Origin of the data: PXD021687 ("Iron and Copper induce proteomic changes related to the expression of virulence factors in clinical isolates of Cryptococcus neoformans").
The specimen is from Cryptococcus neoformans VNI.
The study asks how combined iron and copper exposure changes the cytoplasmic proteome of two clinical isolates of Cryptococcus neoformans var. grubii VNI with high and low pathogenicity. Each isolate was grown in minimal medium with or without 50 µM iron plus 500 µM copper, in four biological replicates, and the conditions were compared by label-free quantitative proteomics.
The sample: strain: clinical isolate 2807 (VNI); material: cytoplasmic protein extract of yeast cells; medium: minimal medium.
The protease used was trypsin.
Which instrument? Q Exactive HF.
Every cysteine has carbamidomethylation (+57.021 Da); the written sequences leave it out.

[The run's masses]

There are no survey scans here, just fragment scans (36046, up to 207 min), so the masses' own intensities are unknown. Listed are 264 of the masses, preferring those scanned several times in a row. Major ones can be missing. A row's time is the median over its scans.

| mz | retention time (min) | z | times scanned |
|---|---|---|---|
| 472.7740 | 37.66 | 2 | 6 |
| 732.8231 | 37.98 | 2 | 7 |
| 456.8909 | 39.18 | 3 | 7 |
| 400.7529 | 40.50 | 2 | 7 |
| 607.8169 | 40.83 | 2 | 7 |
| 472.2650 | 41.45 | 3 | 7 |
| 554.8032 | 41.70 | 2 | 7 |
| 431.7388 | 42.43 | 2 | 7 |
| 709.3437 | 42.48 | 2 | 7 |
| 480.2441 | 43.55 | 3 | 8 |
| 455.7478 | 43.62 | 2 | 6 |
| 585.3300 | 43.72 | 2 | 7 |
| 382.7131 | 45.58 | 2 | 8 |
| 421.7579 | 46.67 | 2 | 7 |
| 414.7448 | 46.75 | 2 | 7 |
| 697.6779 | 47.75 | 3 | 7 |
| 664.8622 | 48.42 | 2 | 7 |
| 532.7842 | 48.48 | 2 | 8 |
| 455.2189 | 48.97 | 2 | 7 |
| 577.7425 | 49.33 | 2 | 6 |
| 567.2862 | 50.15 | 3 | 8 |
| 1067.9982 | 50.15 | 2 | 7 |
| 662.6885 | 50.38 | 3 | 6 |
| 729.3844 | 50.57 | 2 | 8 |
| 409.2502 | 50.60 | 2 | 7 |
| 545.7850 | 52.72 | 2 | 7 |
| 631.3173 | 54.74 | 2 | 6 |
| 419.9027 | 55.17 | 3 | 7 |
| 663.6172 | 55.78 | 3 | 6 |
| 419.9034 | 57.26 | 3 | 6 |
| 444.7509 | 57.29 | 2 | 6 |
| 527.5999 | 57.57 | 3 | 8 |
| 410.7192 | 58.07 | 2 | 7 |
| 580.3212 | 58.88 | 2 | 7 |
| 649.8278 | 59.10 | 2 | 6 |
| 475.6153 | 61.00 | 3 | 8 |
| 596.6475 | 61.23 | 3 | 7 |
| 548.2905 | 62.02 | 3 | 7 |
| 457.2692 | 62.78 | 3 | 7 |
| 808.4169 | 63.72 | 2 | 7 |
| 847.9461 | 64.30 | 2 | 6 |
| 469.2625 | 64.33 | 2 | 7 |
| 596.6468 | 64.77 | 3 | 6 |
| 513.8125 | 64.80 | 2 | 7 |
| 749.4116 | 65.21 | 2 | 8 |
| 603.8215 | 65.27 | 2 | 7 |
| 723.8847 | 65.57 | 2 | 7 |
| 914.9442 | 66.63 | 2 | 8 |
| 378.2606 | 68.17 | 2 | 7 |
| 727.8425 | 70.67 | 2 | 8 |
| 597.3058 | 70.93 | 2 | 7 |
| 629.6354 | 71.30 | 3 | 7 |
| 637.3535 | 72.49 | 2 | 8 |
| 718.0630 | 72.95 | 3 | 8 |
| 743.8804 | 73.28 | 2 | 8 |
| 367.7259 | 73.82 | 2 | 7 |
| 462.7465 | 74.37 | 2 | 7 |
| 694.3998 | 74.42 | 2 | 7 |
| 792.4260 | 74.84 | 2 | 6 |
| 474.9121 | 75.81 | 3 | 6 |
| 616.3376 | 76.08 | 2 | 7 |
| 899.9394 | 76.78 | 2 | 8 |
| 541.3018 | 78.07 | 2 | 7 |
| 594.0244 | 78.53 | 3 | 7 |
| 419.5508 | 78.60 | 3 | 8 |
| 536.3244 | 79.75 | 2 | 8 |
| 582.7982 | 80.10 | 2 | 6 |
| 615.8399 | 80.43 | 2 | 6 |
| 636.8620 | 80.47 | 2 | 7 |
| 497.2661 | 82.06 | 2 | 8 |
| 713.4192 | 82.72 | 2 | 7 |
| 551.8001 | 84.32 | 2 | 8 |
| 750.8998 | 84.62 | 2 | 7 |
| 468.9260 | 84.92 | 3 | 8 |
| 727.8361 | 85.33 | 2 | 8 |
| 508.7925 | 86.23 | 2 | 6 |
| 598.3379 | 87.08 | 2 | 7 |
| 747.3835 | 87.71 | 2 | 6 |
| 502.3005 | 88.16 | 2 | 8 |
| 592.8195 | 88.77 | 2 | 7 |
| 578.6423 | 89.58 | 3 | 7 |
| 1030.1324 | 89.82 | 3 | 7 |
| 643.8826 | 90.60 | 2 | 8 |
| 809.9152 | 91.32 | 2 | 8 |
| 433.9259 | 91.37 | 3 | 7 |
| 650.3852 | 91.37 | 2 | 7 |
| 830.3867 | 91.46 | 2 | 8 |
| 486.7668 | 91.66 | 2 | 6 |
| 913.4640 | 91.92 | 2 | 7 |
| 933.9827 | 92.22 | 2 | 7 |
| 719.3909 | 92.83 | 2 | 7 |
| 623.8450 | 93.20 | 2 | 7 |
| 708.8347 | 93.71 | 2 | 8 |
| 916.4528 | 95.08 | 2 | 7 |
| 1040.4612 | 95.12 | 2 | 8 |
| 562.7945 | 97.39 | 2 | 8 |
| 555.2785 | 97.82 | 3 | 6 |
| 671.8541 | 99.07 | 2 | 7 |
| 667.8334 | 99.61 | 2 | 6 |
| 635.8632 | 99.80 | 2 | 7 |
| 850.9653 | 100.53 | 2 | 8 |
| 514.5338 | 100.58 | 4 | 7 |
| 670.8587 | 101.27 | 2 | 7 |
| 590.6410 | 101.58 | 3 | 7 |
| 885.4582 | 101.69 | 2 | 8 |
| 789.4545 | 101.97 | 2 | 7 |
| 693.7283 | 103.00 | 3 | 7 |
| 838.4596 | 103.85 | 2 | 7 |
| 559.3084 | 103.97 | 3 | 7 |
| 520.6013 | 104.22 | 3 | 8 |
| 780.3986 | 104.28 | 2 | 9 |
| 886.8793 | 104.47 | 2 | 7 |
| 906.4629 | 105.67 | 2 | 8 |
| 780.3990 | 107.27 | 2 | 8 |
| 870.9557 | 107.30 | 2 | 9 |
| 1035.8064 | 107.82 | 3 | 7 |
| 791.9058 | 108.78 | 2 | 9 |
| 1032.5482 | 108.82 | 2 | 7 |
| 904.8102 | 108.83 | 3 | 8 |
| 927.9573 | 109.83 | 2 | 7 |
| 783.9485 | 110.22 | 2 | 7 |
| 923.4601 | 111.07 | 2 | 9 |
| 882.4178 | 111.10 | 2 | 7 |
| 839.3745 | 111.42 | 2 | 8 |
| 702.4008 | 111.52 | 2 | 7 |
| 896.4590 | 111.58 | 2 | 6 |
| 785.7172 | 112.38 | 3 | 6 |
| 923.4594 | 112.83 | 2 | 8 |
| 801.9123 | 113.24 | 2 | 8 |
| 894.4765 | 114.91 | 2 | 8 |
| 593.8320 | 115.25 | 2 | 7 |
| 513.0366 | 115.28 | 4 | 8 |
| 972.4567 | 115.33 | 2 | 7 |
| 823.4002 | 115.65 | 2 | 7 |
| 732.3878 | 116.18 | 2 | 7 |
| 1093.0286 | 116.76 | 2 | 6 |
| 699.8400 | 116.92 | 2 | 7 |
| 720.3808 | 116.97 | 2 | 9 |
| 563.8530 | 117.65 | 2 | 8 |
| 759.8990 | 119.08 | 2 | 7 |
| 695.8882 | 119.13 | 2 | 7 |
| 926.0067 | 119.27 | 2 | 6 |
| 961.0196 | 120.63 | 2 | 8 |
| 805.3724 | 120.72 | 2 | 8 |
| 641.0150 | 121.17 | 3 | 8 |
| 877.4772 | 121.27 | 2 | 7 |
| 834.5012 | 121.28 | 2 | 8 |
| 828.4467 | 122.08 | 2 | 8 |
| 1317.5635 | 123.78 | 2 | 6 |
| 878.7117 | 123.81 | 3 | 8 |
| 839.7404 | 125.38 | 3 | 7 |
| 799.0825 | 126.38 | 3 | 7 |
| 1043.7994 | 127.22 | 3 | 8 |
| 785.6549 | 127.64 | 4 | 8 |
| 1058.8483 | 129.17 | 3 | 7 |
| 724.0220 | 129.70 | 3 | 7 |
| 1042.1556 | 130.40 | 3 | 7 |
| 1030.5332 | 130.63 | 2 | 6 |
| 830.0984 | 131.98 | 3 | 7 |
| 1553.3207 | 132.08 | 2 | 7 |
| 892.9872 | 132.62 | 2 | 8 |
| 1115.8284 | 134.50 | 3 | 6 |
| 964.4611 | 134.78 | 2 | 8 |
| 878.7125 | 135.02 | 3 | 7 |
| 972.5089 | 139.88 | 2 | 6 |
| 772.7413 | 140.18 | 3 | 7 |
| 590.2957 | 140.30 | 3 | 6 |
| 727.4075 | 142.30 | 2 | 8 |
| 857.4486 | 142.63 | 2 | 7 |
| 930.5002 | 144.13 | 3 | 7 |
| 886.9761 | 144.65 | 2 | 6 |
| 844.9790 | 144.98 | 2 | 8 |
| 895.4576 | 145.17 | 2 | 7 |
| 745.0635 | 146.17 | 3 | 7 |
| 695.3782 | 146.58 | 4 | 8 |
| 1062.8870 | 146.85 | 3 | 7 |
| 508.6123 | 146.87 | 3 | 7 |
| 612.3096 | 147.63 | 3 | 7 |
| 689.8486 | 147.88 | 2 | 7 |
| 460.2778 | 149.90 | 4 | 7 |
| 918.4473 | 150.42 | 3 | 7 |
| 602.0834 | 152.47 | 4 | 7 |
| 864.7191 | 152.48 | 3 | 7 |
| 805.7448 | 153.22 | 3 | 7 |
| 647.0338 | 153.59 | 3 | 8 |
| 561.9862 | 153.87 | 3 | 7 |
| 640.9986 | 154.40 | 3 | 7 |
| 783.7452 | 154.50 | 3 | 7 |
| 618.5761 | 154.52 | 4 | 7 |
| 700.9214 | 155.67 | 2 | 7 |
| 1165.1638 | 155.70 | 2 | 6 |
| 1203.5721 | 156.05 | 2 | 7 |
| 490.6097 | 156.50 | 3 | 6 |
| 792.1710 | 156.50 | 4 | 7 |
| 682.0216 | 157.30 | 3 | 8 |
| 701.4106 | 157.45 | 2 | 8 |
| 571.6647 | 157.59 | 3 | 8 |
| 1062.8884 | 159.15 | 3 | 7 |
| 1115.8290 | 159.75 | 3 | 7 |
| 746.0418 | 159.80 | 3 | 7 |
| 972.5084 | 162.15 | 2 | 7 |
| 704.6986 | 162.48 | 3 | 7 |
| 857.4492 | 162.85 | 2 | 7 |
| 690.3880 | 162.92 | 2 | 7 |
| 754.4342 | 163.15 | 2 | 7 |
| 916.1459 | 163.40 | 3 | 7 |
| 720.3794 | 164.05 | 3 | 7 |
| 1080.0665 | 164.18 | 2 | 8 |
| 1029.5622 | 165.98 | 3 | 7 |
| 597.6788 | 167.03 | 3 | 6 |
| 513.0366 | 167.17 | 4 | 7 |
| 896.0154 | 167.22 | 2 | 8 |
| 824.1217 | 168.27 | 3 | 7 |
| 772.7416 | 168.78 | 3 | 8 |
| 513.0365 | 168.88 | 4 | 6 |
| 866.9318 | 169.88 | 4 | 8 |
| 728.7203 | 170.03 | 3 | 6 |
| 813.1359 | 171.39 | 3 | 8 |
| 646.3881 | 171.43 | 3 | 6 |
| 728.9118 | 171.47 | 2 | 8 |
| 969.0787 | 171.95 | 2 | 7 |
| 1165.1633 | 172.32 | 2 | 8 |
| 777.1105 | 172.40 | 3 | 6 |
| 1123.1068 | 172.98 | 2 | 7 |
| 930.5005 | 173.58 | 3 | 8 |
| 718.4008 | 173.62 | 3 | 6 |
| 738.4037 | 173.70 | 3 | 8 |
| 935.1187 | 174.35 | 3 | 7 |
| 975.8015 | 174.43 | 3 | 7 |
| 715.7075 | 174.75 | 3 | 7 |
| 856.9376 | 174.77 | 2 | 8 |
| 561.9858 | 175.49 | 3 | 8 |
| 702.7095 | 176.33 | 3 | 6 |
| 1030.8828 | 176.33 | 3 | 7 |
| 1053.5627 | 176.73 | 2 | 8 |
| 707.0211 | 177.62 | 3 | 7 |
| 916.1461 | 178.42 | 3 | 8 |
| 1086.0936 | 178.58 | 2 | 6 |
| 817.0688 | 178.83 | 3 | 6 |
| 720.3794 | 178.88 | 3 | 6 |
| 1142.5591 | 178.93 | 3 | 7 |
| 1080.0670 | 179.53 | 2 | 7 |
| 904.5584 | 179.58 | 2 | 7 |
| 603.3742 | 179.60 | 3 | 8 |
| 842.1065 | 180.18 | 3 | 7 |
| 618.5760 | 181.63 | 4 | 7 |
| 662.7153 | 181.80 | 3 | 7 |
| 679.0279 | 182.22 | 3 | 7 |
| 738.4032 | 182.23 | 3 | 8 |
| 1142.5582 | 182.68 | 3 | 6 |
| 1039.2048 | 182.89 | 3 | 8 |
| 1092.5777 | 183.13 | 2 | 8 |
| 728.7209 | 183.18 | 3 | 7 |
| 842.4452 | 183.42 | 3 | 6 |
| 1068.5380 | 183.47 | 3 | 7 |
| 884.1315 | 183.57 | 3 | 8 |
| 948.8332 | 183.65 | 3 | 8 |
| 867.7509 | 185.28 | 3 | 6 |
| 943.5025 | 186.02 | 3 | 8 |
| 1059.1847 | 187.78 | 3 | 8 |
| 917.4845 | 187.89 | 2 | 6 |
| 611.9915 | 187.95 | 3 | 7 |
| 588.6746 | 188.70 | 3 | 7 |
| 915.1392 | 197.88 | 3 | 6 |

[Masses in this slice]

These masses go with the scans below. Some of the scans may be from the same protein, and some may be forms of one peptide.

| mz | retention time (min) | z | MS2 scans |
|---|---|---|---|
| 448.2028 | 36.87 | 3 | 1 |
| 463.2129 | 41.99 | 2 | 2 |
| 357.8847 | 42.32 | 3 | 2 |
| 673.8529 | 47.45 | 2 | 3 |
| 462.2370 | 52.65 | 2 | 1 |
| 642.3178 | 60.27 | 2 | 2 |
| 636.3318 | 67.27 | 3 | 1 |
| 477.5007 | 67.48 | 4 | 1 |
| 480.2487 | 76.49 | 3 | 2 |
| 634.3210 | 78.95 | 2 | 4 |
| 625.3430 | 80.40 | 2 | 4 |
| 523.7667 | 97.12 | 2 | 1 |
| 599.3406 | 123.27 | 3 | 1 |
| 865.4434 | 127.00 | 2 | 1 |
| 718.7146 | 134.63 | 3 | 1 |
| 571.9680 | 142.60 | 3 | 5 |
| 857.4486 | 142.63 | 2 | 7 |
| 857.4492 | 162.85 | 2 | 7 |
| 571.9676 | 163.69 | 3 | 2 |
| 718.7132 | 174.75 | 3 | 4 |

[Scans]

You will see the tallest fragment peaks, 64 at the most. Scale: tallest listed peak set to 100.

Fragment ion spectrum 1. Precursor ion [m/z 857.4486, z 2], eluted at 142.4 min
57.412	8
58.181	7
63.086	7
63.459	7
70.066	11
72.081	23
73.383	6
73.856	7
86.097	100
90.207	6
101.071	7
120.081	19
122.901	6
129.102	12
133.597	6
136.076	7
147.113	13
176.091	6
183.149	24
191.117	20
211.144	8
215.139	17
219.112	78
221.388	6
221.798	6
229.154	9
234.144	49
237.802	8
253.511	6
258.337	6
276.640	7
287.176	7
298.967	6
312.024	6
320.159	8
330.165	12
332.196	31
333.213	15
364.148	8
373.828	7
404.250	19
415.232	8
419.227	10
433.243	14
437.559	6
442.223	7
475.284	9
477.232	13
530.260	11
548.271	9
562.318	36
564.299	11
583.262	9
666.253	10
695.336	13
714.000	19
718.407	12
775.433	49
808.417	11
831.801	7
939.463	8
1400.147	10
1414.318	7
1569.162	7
Peptide call: AFLTDFLMGGVSAAVSK, probability 99%
From: ADP/ATP translocase (CNAG_06101, J9VY34)
Labelled peaks: 86.097 -> immonium L/I | 219.112 -> b(2) | 234.144 -> y(2) | 775.433 -> y(9) | 562.318 -> y(6) | 332.196 -> b(3) | 72.081 -> immonium V | 191.117 -> a(2) | 120.081 -> immonium F | 404.250 -> y(4) | 215.139 -> int LT | 333.213 -> y(3) | 433.243 -> b(4) | 147.113 -> y(1) | 477.232 -> int FLTD | 695.336 -> b(6) | 129.102 -> y(1)-H2O | 330.165 -> int LTD | 718.407 -> y(8) | 530.260 -> b(5)-H2O | 808.417 -> b(7) | 548.271 -> b(5) | 475.284 -> y(5) | 415.232 -> b(4)-H2O | 364.148 -> int TDF | 939.463 -> b(8)

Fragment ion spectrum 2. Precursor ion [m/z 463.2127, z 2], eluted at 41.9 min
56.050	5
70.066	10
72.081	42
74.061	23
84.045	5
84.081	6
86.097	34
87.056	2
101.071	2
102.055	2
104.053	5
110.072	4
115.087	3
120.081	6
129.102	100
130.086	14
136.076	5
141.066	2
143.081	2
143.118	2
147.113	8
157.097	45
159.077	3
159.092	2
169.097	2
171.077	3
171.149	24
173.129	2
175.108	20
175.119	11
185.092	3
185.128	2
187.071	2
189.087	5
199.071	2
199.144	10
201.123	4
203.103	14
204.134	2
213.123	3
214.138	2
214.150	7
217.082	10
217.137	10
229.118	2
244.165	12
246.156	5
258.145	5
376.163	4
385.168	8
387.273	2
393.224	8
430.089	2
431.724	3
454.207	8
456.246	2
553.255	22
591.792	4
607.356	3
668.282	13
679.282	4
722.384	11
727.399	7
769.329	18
Peptide call: GVTDCFAR, probability 99%
From: ADP/ATP translocase (CNAG_06101, J9VY34)
Labelled peaks: 129.102 -> a(2) | 157.097 -> b(2) | 72.081 -> immonium V | 74.061 -> immonium T | 553.255 -> y(4) | 769.329 -> y(6) | 668.282 -> y(5) | 175.119 -> y(1) | 217.082 -> int TD | 454.207 -> p-H2O²⁺ | 393.224 -> y(3) | 385.168 -> y(6)²⁺ | 120.081 -> immonium F | 246.156 -> y(2) | 258.145 -> b(3) | 189.087 -> int TD-CO | 201.123 -> int VT | 376.163 -> y(6)-H2O²⁺ | 199.071 -> int TD-H2O | 173.129 -> int VT-CO

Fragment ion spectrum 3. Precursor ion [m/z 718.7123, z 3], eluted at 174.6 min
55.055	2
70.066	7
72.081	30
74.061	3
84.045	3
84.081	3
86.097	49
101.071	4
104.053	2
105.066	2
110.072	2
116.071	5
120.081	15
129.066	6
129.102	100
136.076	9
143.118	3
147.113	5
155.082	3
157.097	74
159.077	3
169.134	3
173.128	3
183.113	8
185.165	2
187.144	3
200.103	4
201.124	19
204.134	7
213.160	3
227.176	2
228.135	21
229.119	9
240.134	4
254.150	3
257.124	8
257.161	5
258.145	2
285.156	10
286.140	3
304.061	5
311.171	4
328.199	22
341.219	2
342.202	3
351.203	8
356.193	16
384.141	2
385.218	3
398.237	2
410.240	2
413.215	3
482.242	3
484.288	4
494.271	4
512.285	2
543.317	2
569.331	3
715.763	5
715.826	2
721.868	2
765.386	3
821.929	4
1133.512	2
Peptide call: GVAGAGVLSLYDKAQELMFGK, probability 99%
From: ADP/ATP translocase (CNAG_06101, J9VY34)
Labelled peaks: 129.102 -> a(2) | 157.097 -> b(2) | 86.097 -> immonium L/I | 72.081 -> immonium V | 328.199 -> a(5) | 228.135 -> b(3) | 201.124 -> int LS | 356.193 -> b(5) | 120.081 -> immonium F | 285.156 -> b(4) | 136.076 -> immonium Y | 183.113 -> int LS-H2O | 351.203 -> y(3) | 257.124 -> int AGAG | 204.134 -> y(2) | 129.066 -> int AG | 147.113 -> y(1) | 257.161 -> a(4) | 101.071 -> immonium Q | 200.103 -> int AQ | 484.288 -> a(7) | 821.929 -> y(14)²⁺ | 494.271 -> b(7)-H2O | 482.242 -> y(4) | 173.128 -> int LS-CO | 385.218 -> a(6) | 413.215 -> b(6) | 84.045 -> immonium E-H2O | 213.160 -> int VL | 74.061 -> y(1)²⁺ | 765.386 -> y(13)²⁺ | 84.081 -> immonium K-NH3 | 185.165 -> int VL-CO | 512.285 -> b(7) | 341.219 -> int AGVL | 104.053 -> immonium M | 721.868 -> y(12)²⁺

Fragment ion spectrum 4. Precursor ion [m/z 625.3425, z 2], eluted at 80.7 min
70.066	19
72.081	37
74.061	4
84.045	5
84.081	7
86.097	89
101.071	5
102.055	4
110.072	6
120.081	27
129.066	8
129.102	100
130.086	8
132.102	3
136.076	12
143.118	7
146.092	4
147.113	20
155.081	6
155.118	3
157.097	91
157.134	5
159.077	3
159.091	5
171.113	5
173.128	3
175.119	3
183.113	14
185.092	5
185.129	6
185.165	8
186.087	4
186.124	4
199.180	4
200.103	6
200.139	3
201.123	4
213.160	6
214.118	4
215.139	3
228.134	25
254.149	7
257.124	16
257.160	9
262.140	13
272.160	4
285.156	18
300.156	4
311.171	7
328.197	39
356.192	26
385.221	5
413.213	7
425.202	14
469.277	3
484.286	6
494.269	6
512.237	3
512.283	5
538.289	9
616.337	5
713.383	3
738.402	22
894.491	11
Against scan 3, this peptide measures about 904.44 Da lighter. Recurring here: that scan's b(2), b(3), b(4), b(5), b(6), b(7) and y(1).
Peptide call: GVAGAGVLSLYDK, probability 99%
From: ADP/ATP translocase (CNAG_06101, J9VY34)
Labelled peaks: 129.102 -> a(2) | 157.097 -> b(2) | 86.097 -> immonium L/I | 328.197 -> a(5) | 72.081 -> immonium V | 356.192 -> b(5) | 228.134 -> b(3) | 738.402 -> y(6) | 147.113 -> y(1) | 285.156 -> b(4) | 257.124 -> int AGAG | 425.202 -> y(3) | 183.113 -> int LS-H2O | 262.140 -> y(2) | 136.076 -> immonium Y | 894.491 -> y(8) | 257.160 -> a(4) | 538.289 -> y(4) | 129.066 -> int AG | 185.165 -> int VL-CO | 130.086 -> y(1)-NH3 | 84.081 -> immonium K-NH3 | 413.213 -> b(6) | 143.118 -> int VA-CO | 200.103 -> int AGA | 494.269 -> b(7)-H2O | 484.286 -> a(7) | 213.160 -> int VL | 385.221 -> a(6) | 101.071 -> int AG-CO | 512.283 -> b(7) | 171.113 -> int VA | 616.337 -> p-H2O²⁺ | 201.123 -> int LS | 186.087 -> int GAG | 173.128 -> int LS-CO | 200.139 -> a(3)

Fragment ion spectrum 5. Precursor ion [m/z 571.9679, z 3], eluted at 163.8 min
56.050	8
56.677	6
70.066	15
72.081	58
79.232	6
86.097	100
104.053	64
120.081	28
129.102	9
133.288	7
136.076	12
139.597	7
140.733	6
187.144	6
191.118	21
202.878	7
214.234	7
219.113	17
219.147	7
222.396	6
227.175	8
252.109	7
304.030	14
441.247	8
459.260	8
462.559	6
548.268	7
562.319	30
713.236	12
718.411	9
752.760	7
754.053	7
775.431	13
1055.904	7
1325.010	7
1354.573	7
The same neutral mass as scan 1, in a different charge state, but 21 min later. The peaks in common include scan 1's b(2), b(5), y(6), y(8) and y(9).
Peptide call: AFLTDFLMGGVSAAVSK, probability 90%
From: ADP/ATP translocase (CNAG_06101, J9VY34)
Labelled peaks: 86.097 -> immonium L/I | 104.053 -> immonium M | 72.081 -> immonium V | 562.319 -> y(6) | 120.081 -> immonium F | 191.118 -> a(2) | 219.113 -> b(2) | 775.431 -> y(9) | 129.102 -> y(1)-H2O | 718.411 -> y(8) | 548.268 -> b(5)

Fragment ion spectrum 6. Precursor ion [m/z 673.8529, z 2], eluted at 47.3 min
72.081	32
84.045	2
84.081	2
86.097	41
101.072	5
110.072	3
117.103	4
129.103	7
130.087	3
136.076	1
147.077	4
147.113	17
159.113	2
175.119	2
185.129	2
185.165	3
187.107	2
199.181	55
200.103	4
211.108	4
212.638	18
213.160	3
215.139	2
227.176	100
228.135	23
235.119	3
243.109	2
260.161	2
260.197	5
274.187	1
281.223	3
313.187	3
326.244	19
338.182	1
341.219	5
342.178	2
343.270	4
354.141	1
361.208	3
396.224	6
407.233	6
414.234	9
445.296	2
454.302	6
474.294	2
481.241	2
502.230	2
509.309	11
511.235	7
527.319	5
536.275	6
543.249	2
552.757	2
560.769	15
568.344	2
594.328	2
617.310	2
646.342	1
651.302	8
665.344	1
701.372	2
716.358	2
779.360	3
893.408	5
Peptide call: LLVQNQDEM(ox)IK, probability 99%
From: ADP/ATP translocase (CNAG_06101, J9VY34)
Labelled peaks: 227.176 -> b(2) | 199.181 -> a(2) | 86.097 -> immonium L/I | 72.081 -> immonium V | 228.135 -> int VQ | 326.244 -> b(3) | 147.113 -> y(1) | 560.769 -> y(9)²⁺ | 651.302 -> y(5) | 511.235 -> y(8)²⁺ | 129.103 -> y(1)-H2O | 407.233 -> y(3) | 536.275 -> y(4) | 454.302 -> b(4) | 893.408 -> y(7) | 260.197 -> y(2) | 101.072 -> immonium Q | 341.219 -> int LVQ | 213.160 -> int LV | 779.360 -> y(6) | 130.087 -> y(1)-NH3 | 185.165 -> int LV-CO | 342.178 -> int VQN | 84.081 -> immonium K-NH3 | 502.230 -> y(8)-H2O²⁺ | 568.344 -> b(5) | 243.109 -> int QN | 617.310 -> y(10)²⁺ | 84.045 -> immonium E-H2O | 665.344 -> p-NH3²⁺

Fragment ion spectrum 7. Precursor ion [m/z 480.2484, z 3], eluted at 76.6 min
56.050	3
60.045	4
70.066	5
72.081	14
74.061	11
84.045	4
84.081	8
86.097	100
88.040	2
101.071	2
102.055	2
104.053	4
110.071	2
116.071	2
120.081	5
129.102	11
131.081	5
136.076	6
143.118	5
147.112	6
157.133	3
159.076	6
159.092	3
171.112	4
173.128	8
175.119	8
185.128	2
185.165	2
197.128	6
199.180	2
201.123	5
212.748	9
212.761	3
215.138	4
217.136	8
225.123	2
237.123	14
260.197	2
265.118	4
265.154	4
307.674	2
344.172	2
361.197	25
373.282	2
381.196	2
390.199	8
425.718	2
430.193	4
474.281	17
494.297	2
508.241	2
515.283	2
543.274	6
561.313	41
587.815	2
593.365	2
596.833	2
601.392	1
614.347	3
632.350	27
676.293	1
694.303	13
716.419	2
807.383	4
Peptide call: TYKDEGLASLWR, probability 99%
From: ADP/ATP translocase (CNAG_06101, J9VY34)
Labelled peaks: 86.097 -> immonium L/I | 561.313 -> y(4) | 632.350 -> y(5) | 361.197 -> y(2) | 474.281 -> y(3) | 237.123 -> a(2) | 694.303 -> b(6) | 74.061 -> a(1) | 84.081 -> immonium K-NH3 | 173.128 -> int SL-CO | 175.119 -> y(1) | 159.076 -> int AS | 136.076 -> immonium Y | 201.123 -> int SL | 143.118 -> int GL-CO | 131.081 -> int AS-CO | 430.193 -> int KDEG | 60.045 -> immonium S | 84.045 -> immonium E-H2O | 807.383 -> b(7) | 171.112 -> int GL | 265.118 -> b(2) | 157.133 -> int LA-CO | 159.092 -> immonium W | 344.172 -> y(2)-NH3 | 88.040 -> immonium D | 587.815 -> y(10)²⁺ | 102.055 -> immonium E | 185.128 -> int LA | 508.241 -> b(4) | 307.674 -> y(5)-H2O²⁺ | 676.293 -> b(6)-H2O

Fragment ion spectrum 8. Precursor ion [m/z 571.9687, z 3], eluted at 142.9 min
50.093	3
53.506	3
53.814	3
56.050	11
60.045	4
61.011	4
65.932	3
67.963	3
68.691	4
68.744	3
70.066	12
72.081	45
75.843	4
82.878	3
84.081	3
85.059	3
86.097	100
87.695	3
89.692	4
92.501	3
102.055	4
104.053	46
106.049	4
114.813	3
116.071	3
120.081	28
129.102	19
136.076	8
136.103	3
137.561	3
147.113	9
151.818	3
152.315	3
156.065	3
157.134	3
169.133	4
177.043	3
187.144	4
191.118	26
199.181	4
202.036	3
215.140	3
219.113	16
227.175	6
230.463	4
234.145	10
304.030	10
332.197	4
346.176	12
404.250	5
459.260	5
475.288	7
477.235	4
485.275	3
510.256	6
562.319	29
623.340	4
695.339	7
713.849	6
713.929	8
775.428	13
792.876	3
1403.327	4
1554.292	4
The same neutral mass as scan 1, in a different charge state and at about the same time. Shared peaks include scan 1's b(3), b(6), y(1), y(2), y(4), y(5), y(6) and y(9).
Peptide call: AFLTDFLMGGVSAAVSK, probability 99%
From: ADP/ATP translocase (CNAG_06101, J9VY34)
Labelled peaks: 86.097 -> immonium L/I | 104.053 -> immonium M | 72.081 -> immonium V | 562.319 -> y(6) | 120.081 -> immonium F | 191.118 -> a(2) | 129.102 -> y(1)-H2O | 219.113 -> b(2) | 775.428 -> y(9) | 234.145 -> y(2) | 147.113 -> y(1) | 475.288 -> y(5) | 695.339 -> b(6) | 404.250 -> y(4) | 477.235 -> int FLTD | 332.197 -> b(3) | 60.045 -> immonium S | 187.144 -> int LT-CO | 84.081 -> immonium K-NH3 | 215.140 -> int LT

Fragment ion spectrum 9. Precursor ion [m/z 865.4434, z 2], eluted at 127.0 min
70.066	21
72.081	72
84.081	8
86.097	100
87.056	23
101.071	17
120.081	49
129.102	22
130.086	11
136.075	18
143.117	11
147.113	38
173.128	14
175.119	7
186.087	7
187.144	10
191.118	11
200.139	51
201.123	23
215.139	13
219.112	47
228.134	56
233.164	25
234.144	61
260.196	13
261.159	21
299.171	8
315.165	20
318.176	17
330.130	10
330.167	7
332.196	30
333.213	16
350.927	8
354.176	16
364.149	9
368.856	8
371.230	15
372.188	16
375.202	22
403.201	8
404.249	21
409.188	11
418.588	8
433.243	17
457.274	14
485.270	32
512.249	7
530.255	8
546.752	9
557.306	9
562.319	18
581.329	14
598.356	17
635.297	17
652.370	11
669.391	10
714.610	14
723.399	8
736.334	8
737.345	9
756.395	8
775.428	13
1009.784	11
Against scan 8, the neutral mass is about 15.99 Da heavier. Recurring here: that scan's b(2), b(3), y(1), y(2), y(4), y(6) and y(9).
Peptide call: AFLTDFLM(ox)GGVSAAVSK, probability 99%
From: ADP/ATP translocase (CNAG_06101, J9VY34)
Labelled peaks: 86.097 -> immonium L/I | 72.081 -> immonium V | 234.144 -> y(2) | 120.081 -> immonium F | 219.112 -> b(2) | 147.113 -> y(1) | 332.196 -> b(3) | 233.164 -> int FL-CO | 129.102 -> y(1)-H2O | 261.159 -> int FL | 404.249 -> y(4) | 315.165 -> int GVSA | 562.319 -> y(6) | 433.243 -> b(4) | 333.213 -> y(3) | 457.274 -> y(5)-H2O | 215.139 -> int LT | 775.428 -> y(9) | 130.086 -> y(1)-NH3 | 191.118 -> a(2) | 187.144 -> int LT-CO | 364.149 -> int TDF | 84.081 -> immonium K-NH3 | 756.395 -> y(15)²⁺ | 530.255 -> b(5)-H2O | 330.167 -> int LTD

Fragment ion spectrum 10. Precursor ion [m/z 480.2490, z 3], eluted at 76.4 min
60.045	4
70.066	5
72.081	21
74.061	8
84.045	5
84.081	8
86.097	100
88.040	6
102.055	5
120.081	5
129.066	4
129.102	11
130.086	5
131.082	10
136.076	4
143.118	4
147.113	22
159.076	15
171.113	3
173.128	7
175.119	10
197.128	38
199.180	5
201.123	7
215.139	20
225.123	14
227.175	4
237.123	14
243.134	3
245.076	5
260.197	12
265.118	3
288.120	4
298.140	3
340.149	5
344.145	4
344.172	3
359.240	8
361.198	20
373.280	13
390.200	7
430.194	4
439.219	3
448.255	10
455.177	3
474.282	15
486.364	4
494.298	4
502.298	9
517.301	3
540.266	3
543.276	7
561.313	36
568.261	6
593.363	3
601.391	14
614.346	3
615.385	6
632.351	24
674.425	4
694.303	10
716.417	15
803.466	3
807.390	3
The same precursor as scan 7 and at about the same time. Recurring here: that scan's b(2), b(6), b(7), y(1), y(2), y(3), y(4) and y(5).
Peptide call: TYKDEGLASLWR, probability 99%
From: ADP/ATP translocase (CNAG_06101, J9VY34)
Labelled peaks: 86.097 -> immonium L/I | 561.313 -> y(4) | 632.351 -> y(5) | 361.198 -> y(2) | 474.282 -> y(3) | 237.123 -> a(2) | 694.303 -> b(6) | 175.119 -> y(1) | 74.061 -> a(1) | 84.081 -> immonium K-NH3 | 88.040 -> immonium D | 102.055 -> immonium E | 84.045 -> immonium E-H2O | 60.045 -> immonium S | 430.194 -> int KDEG | 136.076 -> immonium Y | 807.390 -> b(7) | 265.118 -> b(2) | 614.346 -> y(5)-H2O | 344.172 -> y(2)-NH3

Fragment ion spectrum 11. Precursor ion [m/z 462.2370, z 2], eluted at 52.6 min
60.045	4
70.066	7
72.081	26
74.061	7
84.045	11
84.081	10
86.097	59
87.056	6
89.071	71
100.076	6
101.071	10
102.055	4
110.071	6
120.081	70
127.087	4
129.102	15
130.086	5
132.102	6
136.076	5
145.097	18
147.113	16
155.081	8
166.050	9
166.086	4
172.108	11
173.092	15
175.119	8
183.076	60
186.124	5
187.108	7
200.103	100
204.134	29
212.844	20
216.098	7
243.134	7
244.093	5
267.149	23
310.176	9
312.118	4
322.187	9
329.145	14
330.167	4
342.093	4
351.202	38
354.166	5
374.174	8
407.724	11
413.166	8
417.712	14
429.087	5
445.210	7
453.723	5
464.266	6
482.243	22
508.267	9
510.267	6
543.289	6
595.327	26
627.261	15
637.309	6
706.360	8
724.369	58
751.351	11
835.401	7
Against scan 3, this peptide measures about 1230.66 Da lighter. The peaks in common include that scan's y(1), y(2), y(3) and y(4).
Peptide call: AQELMFGK, probability 99%
From: ADP/ATP translocase (CNAG_06101, J9VY34)
Labelled peaks: 200.103 -> b(2) | 120.081 -> immonium F | 183.076 -> b(2)-NH3 | 86.097 -> immonium L/I | 724.369 -> y(6) | 351.202 -> y(3) | 204.134 -> y(2) | 595.327 -> y(5) | 482.243 -> y(4) | 147.113 -> y(1) | 129.102 -> y(1)-H2O | 329.145 -> b(3) | 417.712 -> y(7)-H2O²⁺ | 172.108 -> a(2) | 84.045 -> immonium E-H2O | 84.081 -> immonium K-NH3 | 101.071 -> immonium Q | 706.360 -> y(6)-H2O | 374.174 -> int ELM | 187.108 -> y(2)-NH3 | 243.134 -> int EL | 835.401 -> y(7)-NH3 | 453.723 -> p-NH3²⁺ | 130.086 -> y(1)-NH3 | 186.124 -> y(2)-H2O | 102.055 -> immonium E | 312.118 -> b(3)-NH3

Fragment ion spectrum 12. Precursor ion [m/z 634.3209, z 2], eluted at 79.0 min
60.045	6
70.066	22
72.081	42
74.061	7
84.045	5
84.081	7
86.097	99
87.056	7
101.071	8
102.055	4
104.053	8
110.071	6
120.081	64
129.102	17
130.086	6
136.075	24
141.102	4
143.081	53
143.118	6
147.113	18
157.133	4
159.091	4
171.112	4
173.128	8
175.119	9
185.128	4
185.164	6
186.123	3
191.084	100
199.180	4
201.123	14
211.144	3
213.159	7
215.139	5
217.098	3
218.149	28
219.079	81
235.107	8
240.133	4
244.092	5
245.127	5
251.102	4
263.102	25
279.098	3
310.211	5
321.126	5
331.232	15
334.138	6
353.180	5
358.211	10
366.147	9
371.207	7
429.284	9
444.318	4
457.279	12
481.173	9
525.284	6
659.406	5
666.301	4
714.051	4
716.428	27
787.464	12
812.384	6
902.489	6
Peptide call: SMFDAGSQIIAK, probability 99%
From: ADP/ATP translocase (CNAG_06101, J9VY34)
Labelled peaks: 191.084 -> a(2) | 86.097 -> immonium L/I | 219.079 -> b(2) | 120.081 -> immonium F | 218.149 -> y(2) | 716.428 -> y(7) | 263.102 -> int FD | 147.113 -> y(1) | 129.102 -> y(1)-H2O | 331.232 -> y(3) | 201.123 -> y(2)-NH3 | 787.464 -> y(8) | 366.147 -> b(3) | 481.173 -> b(4) | 235.107 -> int FD-CO | 104.053 -> immonium M | 101.071 -> immonium Q | 84.081 -> immonium K-NH3 | 334.138 -> int FDA | 130.086 -> y(1)-NH3 | 60.045 -> a(1) | 902.489 -> y(9) | 525.284 -> y(10)²⁺ | 659.406 -> y(6) | 244.092 -> int DAG | 84.045 -> immonium Q-NH3 | 185.128 -> int IA | 444.318 -> y(4) | 157.133 -> int IA-CO

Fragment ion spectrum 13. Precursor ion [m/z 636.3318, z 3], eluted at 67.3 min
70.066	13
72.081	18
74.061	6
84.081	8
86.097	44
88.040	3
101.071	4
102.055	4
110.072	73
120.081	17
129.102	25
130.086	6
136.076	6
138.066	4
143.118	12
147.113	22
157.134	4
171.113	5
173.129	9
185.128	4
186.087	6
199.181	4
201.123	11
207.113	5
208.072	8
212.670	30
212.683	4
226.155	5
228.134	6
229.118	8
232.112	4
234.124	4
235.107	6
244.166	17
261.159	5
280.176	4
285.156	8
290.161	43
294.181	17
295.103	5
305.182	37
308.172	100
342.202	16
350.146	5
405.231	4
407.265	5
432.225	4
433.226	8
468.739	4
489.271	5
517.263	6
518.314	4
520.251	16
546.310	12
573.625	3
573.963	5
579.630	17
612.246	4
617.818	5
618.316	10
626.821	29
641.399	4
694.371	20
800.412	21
Peptide call: GIHPDPYRPPLFPDGTK, probability 99%
From: NADH dehydrogenase [ubiquinone] 1 beta subcomplex subunit 9 (CNAG_02403, J9VUR5)
Labelled peaks: 308.172 -> b(3) | 110.072 -> immonium H | 86.097 -> immonium L/I | 290.161 -> b(3)-H2O | 305.182 -> y(3) | 129.102 -> y(1)-H2O | 147.113 -> y(1) | 800.412 -> y(14)²⁺ | 694.371 -> y(12)²⁺ | 579.630 -> y(15)³⁺ | 120.081 -> immonium F | 520.251 -> b(5) | 70.066 -> immonium P | 143.118 -> a(2) | 84.081 -> immonium K-NH3 | 517.263 -> y(5) | 74.061 -> y(1)²⁺ | 130.086 -> y(1)-NH3 | 136.076 -> immonium Y | 350.146 -> int HPD | 261.159 -> int LF | 171.113 -> b(2) | 280.176 -> a(3) | 468.739 -> b(8)²⁺ | 88.040 -> immonium D

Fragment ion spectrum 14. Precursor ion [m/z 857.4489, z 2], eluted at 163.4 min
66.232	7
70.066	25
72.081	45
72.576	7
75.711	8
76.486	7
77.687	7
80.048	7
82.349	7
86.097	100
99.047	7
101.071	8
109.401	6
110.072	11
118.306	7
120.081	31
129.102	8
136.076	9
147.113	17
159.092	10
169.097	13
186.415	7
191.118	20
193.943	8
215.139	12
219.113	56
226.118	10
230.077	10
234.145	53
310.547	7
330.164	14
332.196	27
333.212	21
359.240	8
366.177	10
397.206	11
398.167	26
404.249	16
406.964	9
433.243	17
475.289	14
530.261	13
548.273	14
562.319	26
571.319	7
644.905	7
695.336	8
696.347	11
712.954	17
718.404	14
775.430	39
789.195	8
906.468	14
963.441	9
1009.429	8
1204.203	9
The same precursor as scan 1, but 21 min later. Shared peaks include that scan's y(1), y(2), y(3), y(4), y(5), y(6), y(8) and y(9).
Peptide call: AFLTDFLMGGVSAAVSK, probability 99%
From: ADP/ATP translocase (CNAG_06101, J9VY34)
Labelled peaks: 86.097 -> immonium L/I | 219.113 -> b(2) | 234.145 -> y(2) | 72.081 -> immonium V | 775.430 -> y(9) | 120.081 -> immonium F | 332.196 -> b(3) | 562.319 -> y(6) | 333.212 -> y(3) | 191.118 -> a(2) | 147.113 -> y(1) | 433.243 -> b(4) | 404.249 -> y(4) | 718.404 -> y(8) | 906.468 -> y(10) | 548.273 -> b(5) | 475.289 -> y(5) | 330.164 -> int LTD | 530.261 -> b(5)-H2O | 215.139 -> int LT | 695.336 -> b(6) | 129.102 -> y(1)-H2O

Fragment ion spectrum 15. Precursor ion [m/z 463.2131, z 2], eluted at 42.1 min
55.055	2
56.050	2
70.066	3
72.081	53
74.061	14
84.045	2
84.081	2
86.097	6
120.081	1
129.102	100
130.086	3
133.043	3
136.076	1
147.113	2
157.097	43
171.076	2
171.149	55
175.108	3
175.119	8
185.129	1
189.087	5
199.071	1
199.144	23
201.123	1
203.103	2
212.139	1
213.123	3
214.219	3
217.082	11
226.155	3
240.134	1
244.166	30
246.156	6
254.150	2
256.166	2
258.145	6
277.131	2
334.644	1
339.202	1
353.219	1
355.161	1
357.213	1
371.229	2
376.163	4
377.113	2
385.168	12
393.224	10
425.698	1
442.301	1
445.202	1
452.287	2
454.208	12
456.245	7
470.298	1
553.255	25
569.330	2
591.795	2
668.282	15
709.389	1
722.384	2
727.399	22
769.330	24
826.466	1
Same precursor as scan 2 and at about the same time. Recurring here: scan 2's b(3), y(1), y(2), y(3), y(4), y(5), y(6) and y(6)²⁺.
Peptide call: GVTDCFAR, probability 99%
From: ADP/ATP translocase (CNAG_06101, J9VY34)
Labelled peaks: 129.102 -> a(2) | 72.081 -> immonium V | 157.097 -> b(2) | 553.255 -> y(4) | 769.330 -> y(6) | 668.282 -> y(5) | 74.061 -> immonium T | 454.208 -> p-H2O²⁺ | 385.168 -> y(6)²⁺ | 217.082 -> int TD | 393.224 -> y(3) | 175.119 -> y(1) | 258.145 -> b(3) | 246.156 -> y(2) | 189.087 -> int TD-CO | 376.163 -> y(6)-H2O²⁺ | 133.043 -> immonium C(cam) | 377.113 -> int TDC | 277.131 -> y(4)²⁺ | 199.071 -> int TD-H2O | 201.123 -> int VT | 425.698 -> y(7)-H2O²⁺ | 120.081 -> immonium F | 240.134 -> b(3)-H2O | 334.644 -> y(5)²⁺ | 355.161 -> b(4)-H2O

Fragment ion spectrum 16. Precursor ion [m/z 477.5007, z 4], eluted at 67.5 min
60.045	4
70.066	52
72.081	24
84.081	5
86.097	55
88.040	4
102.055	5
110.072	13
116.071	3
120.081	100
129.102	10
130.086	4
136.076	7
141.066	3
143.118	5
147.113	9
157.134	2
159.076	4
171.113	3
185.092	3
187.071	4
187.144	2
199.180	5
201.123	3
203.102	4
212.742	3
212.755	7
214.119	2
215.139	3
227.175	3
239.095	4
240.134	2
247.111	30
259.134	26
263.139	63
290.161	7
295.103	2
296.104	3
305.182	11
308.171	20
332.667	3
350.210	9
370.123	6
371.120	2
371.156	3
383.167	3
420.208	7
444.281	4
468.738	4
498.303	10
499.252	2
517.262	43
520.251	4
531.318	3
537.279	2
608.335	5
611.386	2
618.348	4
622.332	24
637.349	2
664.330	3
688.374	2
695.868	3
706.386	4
The same neutral mass as scan 13, in a different charge state and at about the same time. Recurring here: scan 13's b(2), b(3), b(5), b(8)²⁺, y(1), y(3) and y(5).
Peptide call: GIHPDPYRPPLFPDGTK, probability 99%
From: NADH dehydrogenase [ubiquinone] 1 beta subcomplex subunit 9 (CNAG_02403, J9VUR5)
Labelled peaks: 120.081 -> immonium F | 86.097 -> immonium L/I | 70.066 -> immonium P | 517.262 -> y(5) | 259.134 -> y(5)²⁺ | 622.332 -> b(11)²⁺ | 308.171 -> b(3) | 110.072 -> immonium H | 305.182 -> y(3) | 129.102 -> y(1)-H2O | 147.113 -> y(1) | 136.076 -> immonium Y | 420.208 -> y(4) | 290.161 -> b(3)-H2O | 143.118 -> a(2) | 84.081 -> immonium K-NH3 | 468.738 -> b(8)²⁺ | 520.251 -> b(5) | 130.086 -> y(1)-NH3 | 159.076 -> int GT | 88.040 -> immonium D | 371.156 -> int PDGT | 695.868 -> b(12)²⁺ | 664.330 -> y(6) | 141.066 -> int GT-H2O | 171.113 -> b(2) | 116.071 -> y(2)-NH3²⁺ | 332.667 -> y(6)²⁺ | 499.252 -> y(5)-H2O

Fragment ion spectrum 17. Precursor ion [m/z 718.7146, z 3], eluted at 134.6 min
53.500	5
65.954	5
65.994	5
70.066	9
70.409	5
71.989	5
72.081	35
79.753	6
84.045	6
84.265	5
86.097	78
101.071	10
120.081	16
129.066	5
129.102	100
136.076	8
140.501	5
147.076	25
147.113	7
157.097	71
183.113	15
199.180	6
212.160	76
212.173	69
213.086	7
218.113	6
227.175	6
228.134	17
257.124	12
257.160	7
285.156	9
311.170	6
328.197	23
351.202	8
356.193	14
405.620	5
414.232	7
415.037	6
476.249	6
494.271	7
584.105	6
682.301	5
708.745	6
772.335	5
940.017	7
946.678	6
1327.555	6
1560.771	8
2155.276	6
The same precursor as scan 3, but 40 min earlier. Recurring here: scan 3's b(2), b(3), b(4), b(5), y(1) and y(3).
Peptide call: GVAGAGVLSLYDKAQELMFGK, probability 90%
From: ADP/ATP translocase (CNAG_06101, J9VY34)
Labelled peaks: 129.102 -> a(2) | 86.097 -> immonium L/I | 157.097 -> b(2) | 72.081 -> immonium V | 328.197 -> a(5) | 228.134 -> b(3) | 120.081 -> immonium F | 356.193 -> b(5) | 257.124 -> int AGAG | 101.071 -> immonium Q | 285.156 -> b(4) | 351.202 -> y(3) | 136.076 -> immonium Y | 147.113 -> y(1) | 257.160 -> a(4) | 494.271 -> b(7)-H2O | 84.045 -> immonium E-H2O | 129.066 -> int AG

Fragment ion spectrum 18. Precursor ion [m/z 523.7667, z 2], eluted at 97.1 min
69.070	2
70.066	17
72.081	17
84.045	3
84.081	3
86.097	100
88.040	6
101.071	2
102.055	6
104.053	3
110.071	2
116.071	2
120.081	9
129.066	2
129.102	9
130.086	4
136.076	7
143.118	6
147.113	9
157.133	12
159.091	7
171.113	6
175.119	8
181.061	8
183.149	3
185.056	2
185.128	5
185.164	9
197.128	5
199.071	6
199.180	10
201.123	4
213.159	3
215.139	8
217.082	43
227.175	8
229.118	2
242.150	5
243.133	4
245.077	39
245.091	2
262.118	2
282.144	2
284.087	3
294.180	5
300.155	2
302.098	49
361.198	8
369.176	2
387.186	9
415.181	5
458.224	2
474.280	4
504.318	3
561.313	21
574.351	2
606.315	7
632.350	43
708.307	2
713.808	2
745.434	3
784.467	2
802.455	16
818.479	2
Against scan 7, the neutral mass is about 392.20 Da lighter. Recurring here: scan 7's y(1), y(2), y(3), y(4) and y(5). Moved by the same mass: scan 7's b(6) to 302.098 (b(3) here), b(7) to 415.181 (b(4) here).
Peptide call: DEGLASLWR, probability 99%
From: ADP/ATP translocase (CNAG_06101, J9VY34)
Labelled peaks: 86.097 -> immonium L/I | 302.098 -> b(3) | 632.350 -> y(5) | 217.082 -> a(2) | 245.077 -> b(2) | 561.313 -> y(4) | 802.455 -> y(7) | 157.133 -> int LA-CO | 387.186 -> a(4) | 361.198 -> y(2) | 175.119 -> y(1) | 159.091 -> immonium W | 143.118 -> int GL-CO | 88.040 -> a(1) | 171.113 -> int GL | 102.055 -> immonium E | 415.181 -> b(4) | 185.128 -> int LA | 242.150 -> int GLA | 474.280 -> y(3) | 201.123 -> int SL | 84.045 -> immonium E-H2O | 284.087 -> b(3)-H2O | 745.434 -> y(6) | 300.155 -> int EGL | 282.144 -> int EGL-H2O

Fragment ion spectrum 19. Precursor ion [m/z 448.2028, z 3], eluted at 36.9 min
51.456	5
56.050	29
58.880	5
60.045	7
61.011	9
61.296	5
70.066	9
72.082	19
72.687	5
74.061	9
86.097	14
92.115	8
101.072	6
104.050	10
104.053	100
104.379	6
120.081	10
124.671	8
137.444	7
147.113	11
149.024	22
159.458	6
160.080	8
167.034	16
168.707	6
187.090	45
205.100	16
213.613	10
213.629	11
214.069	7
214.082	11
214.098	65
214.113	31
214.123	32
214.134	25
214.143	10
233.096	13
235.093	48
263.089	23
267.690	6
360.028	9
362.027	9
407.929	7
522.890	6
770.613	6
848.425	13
Peptide call: unidentified

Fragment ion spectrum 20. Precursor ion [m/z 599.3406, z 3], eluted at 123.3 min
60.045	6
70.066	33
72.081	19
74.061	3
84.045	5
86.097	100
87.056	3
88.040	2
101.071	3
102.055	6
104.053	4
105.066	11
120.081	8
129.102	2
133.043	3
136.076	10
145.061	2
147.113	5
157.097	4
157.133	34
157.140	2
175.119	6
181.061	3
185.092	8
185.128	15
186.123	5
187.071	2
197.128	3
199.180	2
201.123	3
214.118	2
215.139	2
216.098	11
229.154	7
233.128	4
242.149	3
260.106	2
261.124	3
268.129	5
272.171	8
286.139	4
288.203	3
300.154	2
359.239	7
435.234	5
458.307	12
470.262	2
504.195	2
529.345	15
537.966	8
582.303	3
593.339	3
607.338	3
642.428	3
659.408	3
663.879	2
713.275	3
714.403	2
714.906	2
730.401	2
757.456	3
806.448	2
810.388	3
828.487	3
Peptide call: no peptide assigned
Part of the spectrum fits: SGETESTYIADLAVALR (3+), giving 145.061 -> b(2) | 175.119 -> y(1) | 288.203 -> y(2) | 359.239 -> y(3) | 458.307 -> y(4) | 504.195 -> b(5) | 529.345 -> y(5) | 642.428 -> y(6) | 757.456 -> y(7)

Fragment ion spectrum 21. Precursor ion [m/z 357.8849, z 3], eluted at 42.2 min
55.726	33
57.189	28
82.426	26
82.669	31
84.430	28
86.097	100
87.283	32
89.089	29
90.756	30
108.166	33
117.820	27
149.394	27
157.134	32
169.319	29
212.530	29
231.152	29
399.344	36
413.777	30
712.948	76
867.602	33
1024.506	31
Peptide call: unidentified

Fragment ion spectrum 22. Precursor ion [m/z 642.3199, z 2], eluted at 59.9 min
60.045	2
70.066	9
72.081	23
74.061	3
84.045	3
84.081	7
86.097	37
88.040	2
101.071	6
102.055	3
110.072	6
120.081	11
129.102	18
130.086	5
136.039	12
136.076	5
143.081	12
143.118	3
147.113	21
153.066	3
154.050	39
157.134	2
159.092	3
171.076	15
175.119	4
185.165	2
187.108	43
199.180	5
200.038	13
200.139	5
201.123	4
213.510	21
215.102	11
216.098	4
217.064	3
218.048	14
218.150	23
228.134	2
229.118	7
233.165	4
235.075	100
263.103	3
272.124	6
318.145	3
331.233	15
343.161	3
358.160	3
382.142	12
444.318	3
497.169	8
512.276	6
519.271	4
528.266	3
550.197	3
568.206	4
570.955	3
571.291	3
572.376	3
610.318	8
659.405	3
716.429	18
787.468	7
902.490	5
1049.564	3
Relative to scan 12, this peptide measures about 16.00 Da heavier. Recurring here: scan 12's y(1), y(2), y(3), y(4), y(6), y(7), y(8) and y(9). Moved by the same mass: that scan's b(2) to 235.075, b(3) to 382.142, b(4) to 497.169.
Peptide call: SM(ox)FDAGSQIIAK, probability 99%
From: ADP/ATP translocase (CNAG_06101, J9VY34)
Labelled peaks: 235.075 -> b(2) | 86.097 -> immonium L/I | 218.150 -> y(2) | 147.113 -> y(1) | 129.102 -> y(1)-H2O | 716.429 -> y(7) | 331.233 -> y(3) | 171.076 -> b(2)-CH4SO | 382.142 -> b(3) | 120.081 -> immonium F | 497.169 -> b(4) | 610.318 -> p-CH4SO²⁺ | 84.081 -> immonium K-NH3 | 787.468 -> y(8) | 101.071 -> immonium Q | 200.139 -> y(2)-H2O | 902.490 -> y(9) | 130.086 -> y(1)-NH3 | 216.098 -> int SQ | 201.123 -> y(2)-NH3 | 568.206 -> b(5) | 444.318 -> y(4) | 318.145 -> b(3)-CH4SO | 572.376 -> y(5) | 84.045 -> immonium Q-NH3 | 659.405 -> y(6) | 217.064 -> b(2)-H2O | 1049.564 -> y(10) | 263.103 -> int FD | 550.197 -> b(5)-H2O | 88.040 -> immonium D | 60.045 -> a(1)

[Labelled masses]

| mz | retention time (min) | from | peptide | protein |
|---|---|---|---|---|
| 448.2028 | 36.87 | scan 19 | unknown | - |
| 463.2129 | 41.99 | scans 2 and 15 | GVTDCFAR | ADP/ATP translocase (J9VY34) |
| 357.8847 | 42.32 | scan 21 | unknown | - |
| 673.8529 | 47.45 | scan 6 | LLVQNQDEM(ox)IK | ADP/ATP translocase (J9VY34) |
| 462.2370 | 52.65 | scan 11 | AQELMFGK | ADP/ATP translocase (J9VY34) |
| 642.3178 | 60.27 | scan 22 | SM(ox)FDAGSQIIAK | ADP/ATP translocase (J9VY34) |
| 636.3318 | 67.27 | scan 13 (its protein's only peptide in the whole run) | GIHPDPYRPPLFPDGTK | NADH dehydrogenase [ubiquinone] 1 beta subcomplex subunit 9 (J9VUR5) (rests on one peptide) |
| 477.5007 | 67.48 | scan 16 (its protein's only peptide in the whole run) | GIHPDPYRPPLFPDGTK | NADH dehydrogenase [ubiquinone] 1 beta subcomplex subunit 9 (J9VUR5) (rests on one peptide) |
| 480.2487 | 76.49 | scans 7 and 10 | TYKDEGLASLWR | ADP/ATP translocase (J9VY34) |
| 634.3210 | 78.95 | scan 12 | SMFDAGSQIIAK | ADP/ATP translocase (J9VY34) |
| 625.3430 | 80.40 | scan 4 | GVAGAGVLSLYDK | ADP/ATP translocase (J9VY34) |
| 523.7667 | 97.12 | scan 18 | DEGLASLWR | ADP/ATP translocase (J9VY34) |
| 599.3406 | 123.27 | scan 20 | unknown | - |
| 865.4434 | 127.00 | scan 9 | AFLTDFLM(ox)GGVSAAVSK | ADP/ATP translocase (J9VY34) |
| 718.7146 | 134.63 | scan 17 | GVAGAGVLSLYDKAQELMFGK | ADP/ATP translocase (J9VY34) |
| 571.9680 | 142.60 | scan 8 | AFLTDFLMGGVSAAVSK | ADP/ATP translocase (J9VY34) |
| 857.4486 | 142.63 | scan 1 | AFLTDFLMGGVSAAVSK | ADP/ATP translocase (J9VY34) |
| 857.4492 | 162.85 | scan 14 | AFLTDFLMGGVSAAVSK | ADP/ATP translocase (J9VY34) |
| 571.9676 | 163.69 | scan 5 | AFLTDFLMGGVSAAVSK | ADP/ATP translocase (J9VY34) |
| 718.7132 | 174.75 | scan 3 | GVAGAGVLSLYDKAQELMFGK | ADP/ATP translocase (J9VY34) |

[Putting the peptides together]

- Scans 1, 2, 3, 4, 5, 6, 7, 8, 9, 10, 11, 12, 14, 15, 17, 18 and 22: 9 peptides of ADP/ATP translocase (CNAG_06101, J9VY34). These scans cover residues 13-29, 40-50, 60-79, 258-269 and 286-306 of its 313 residues.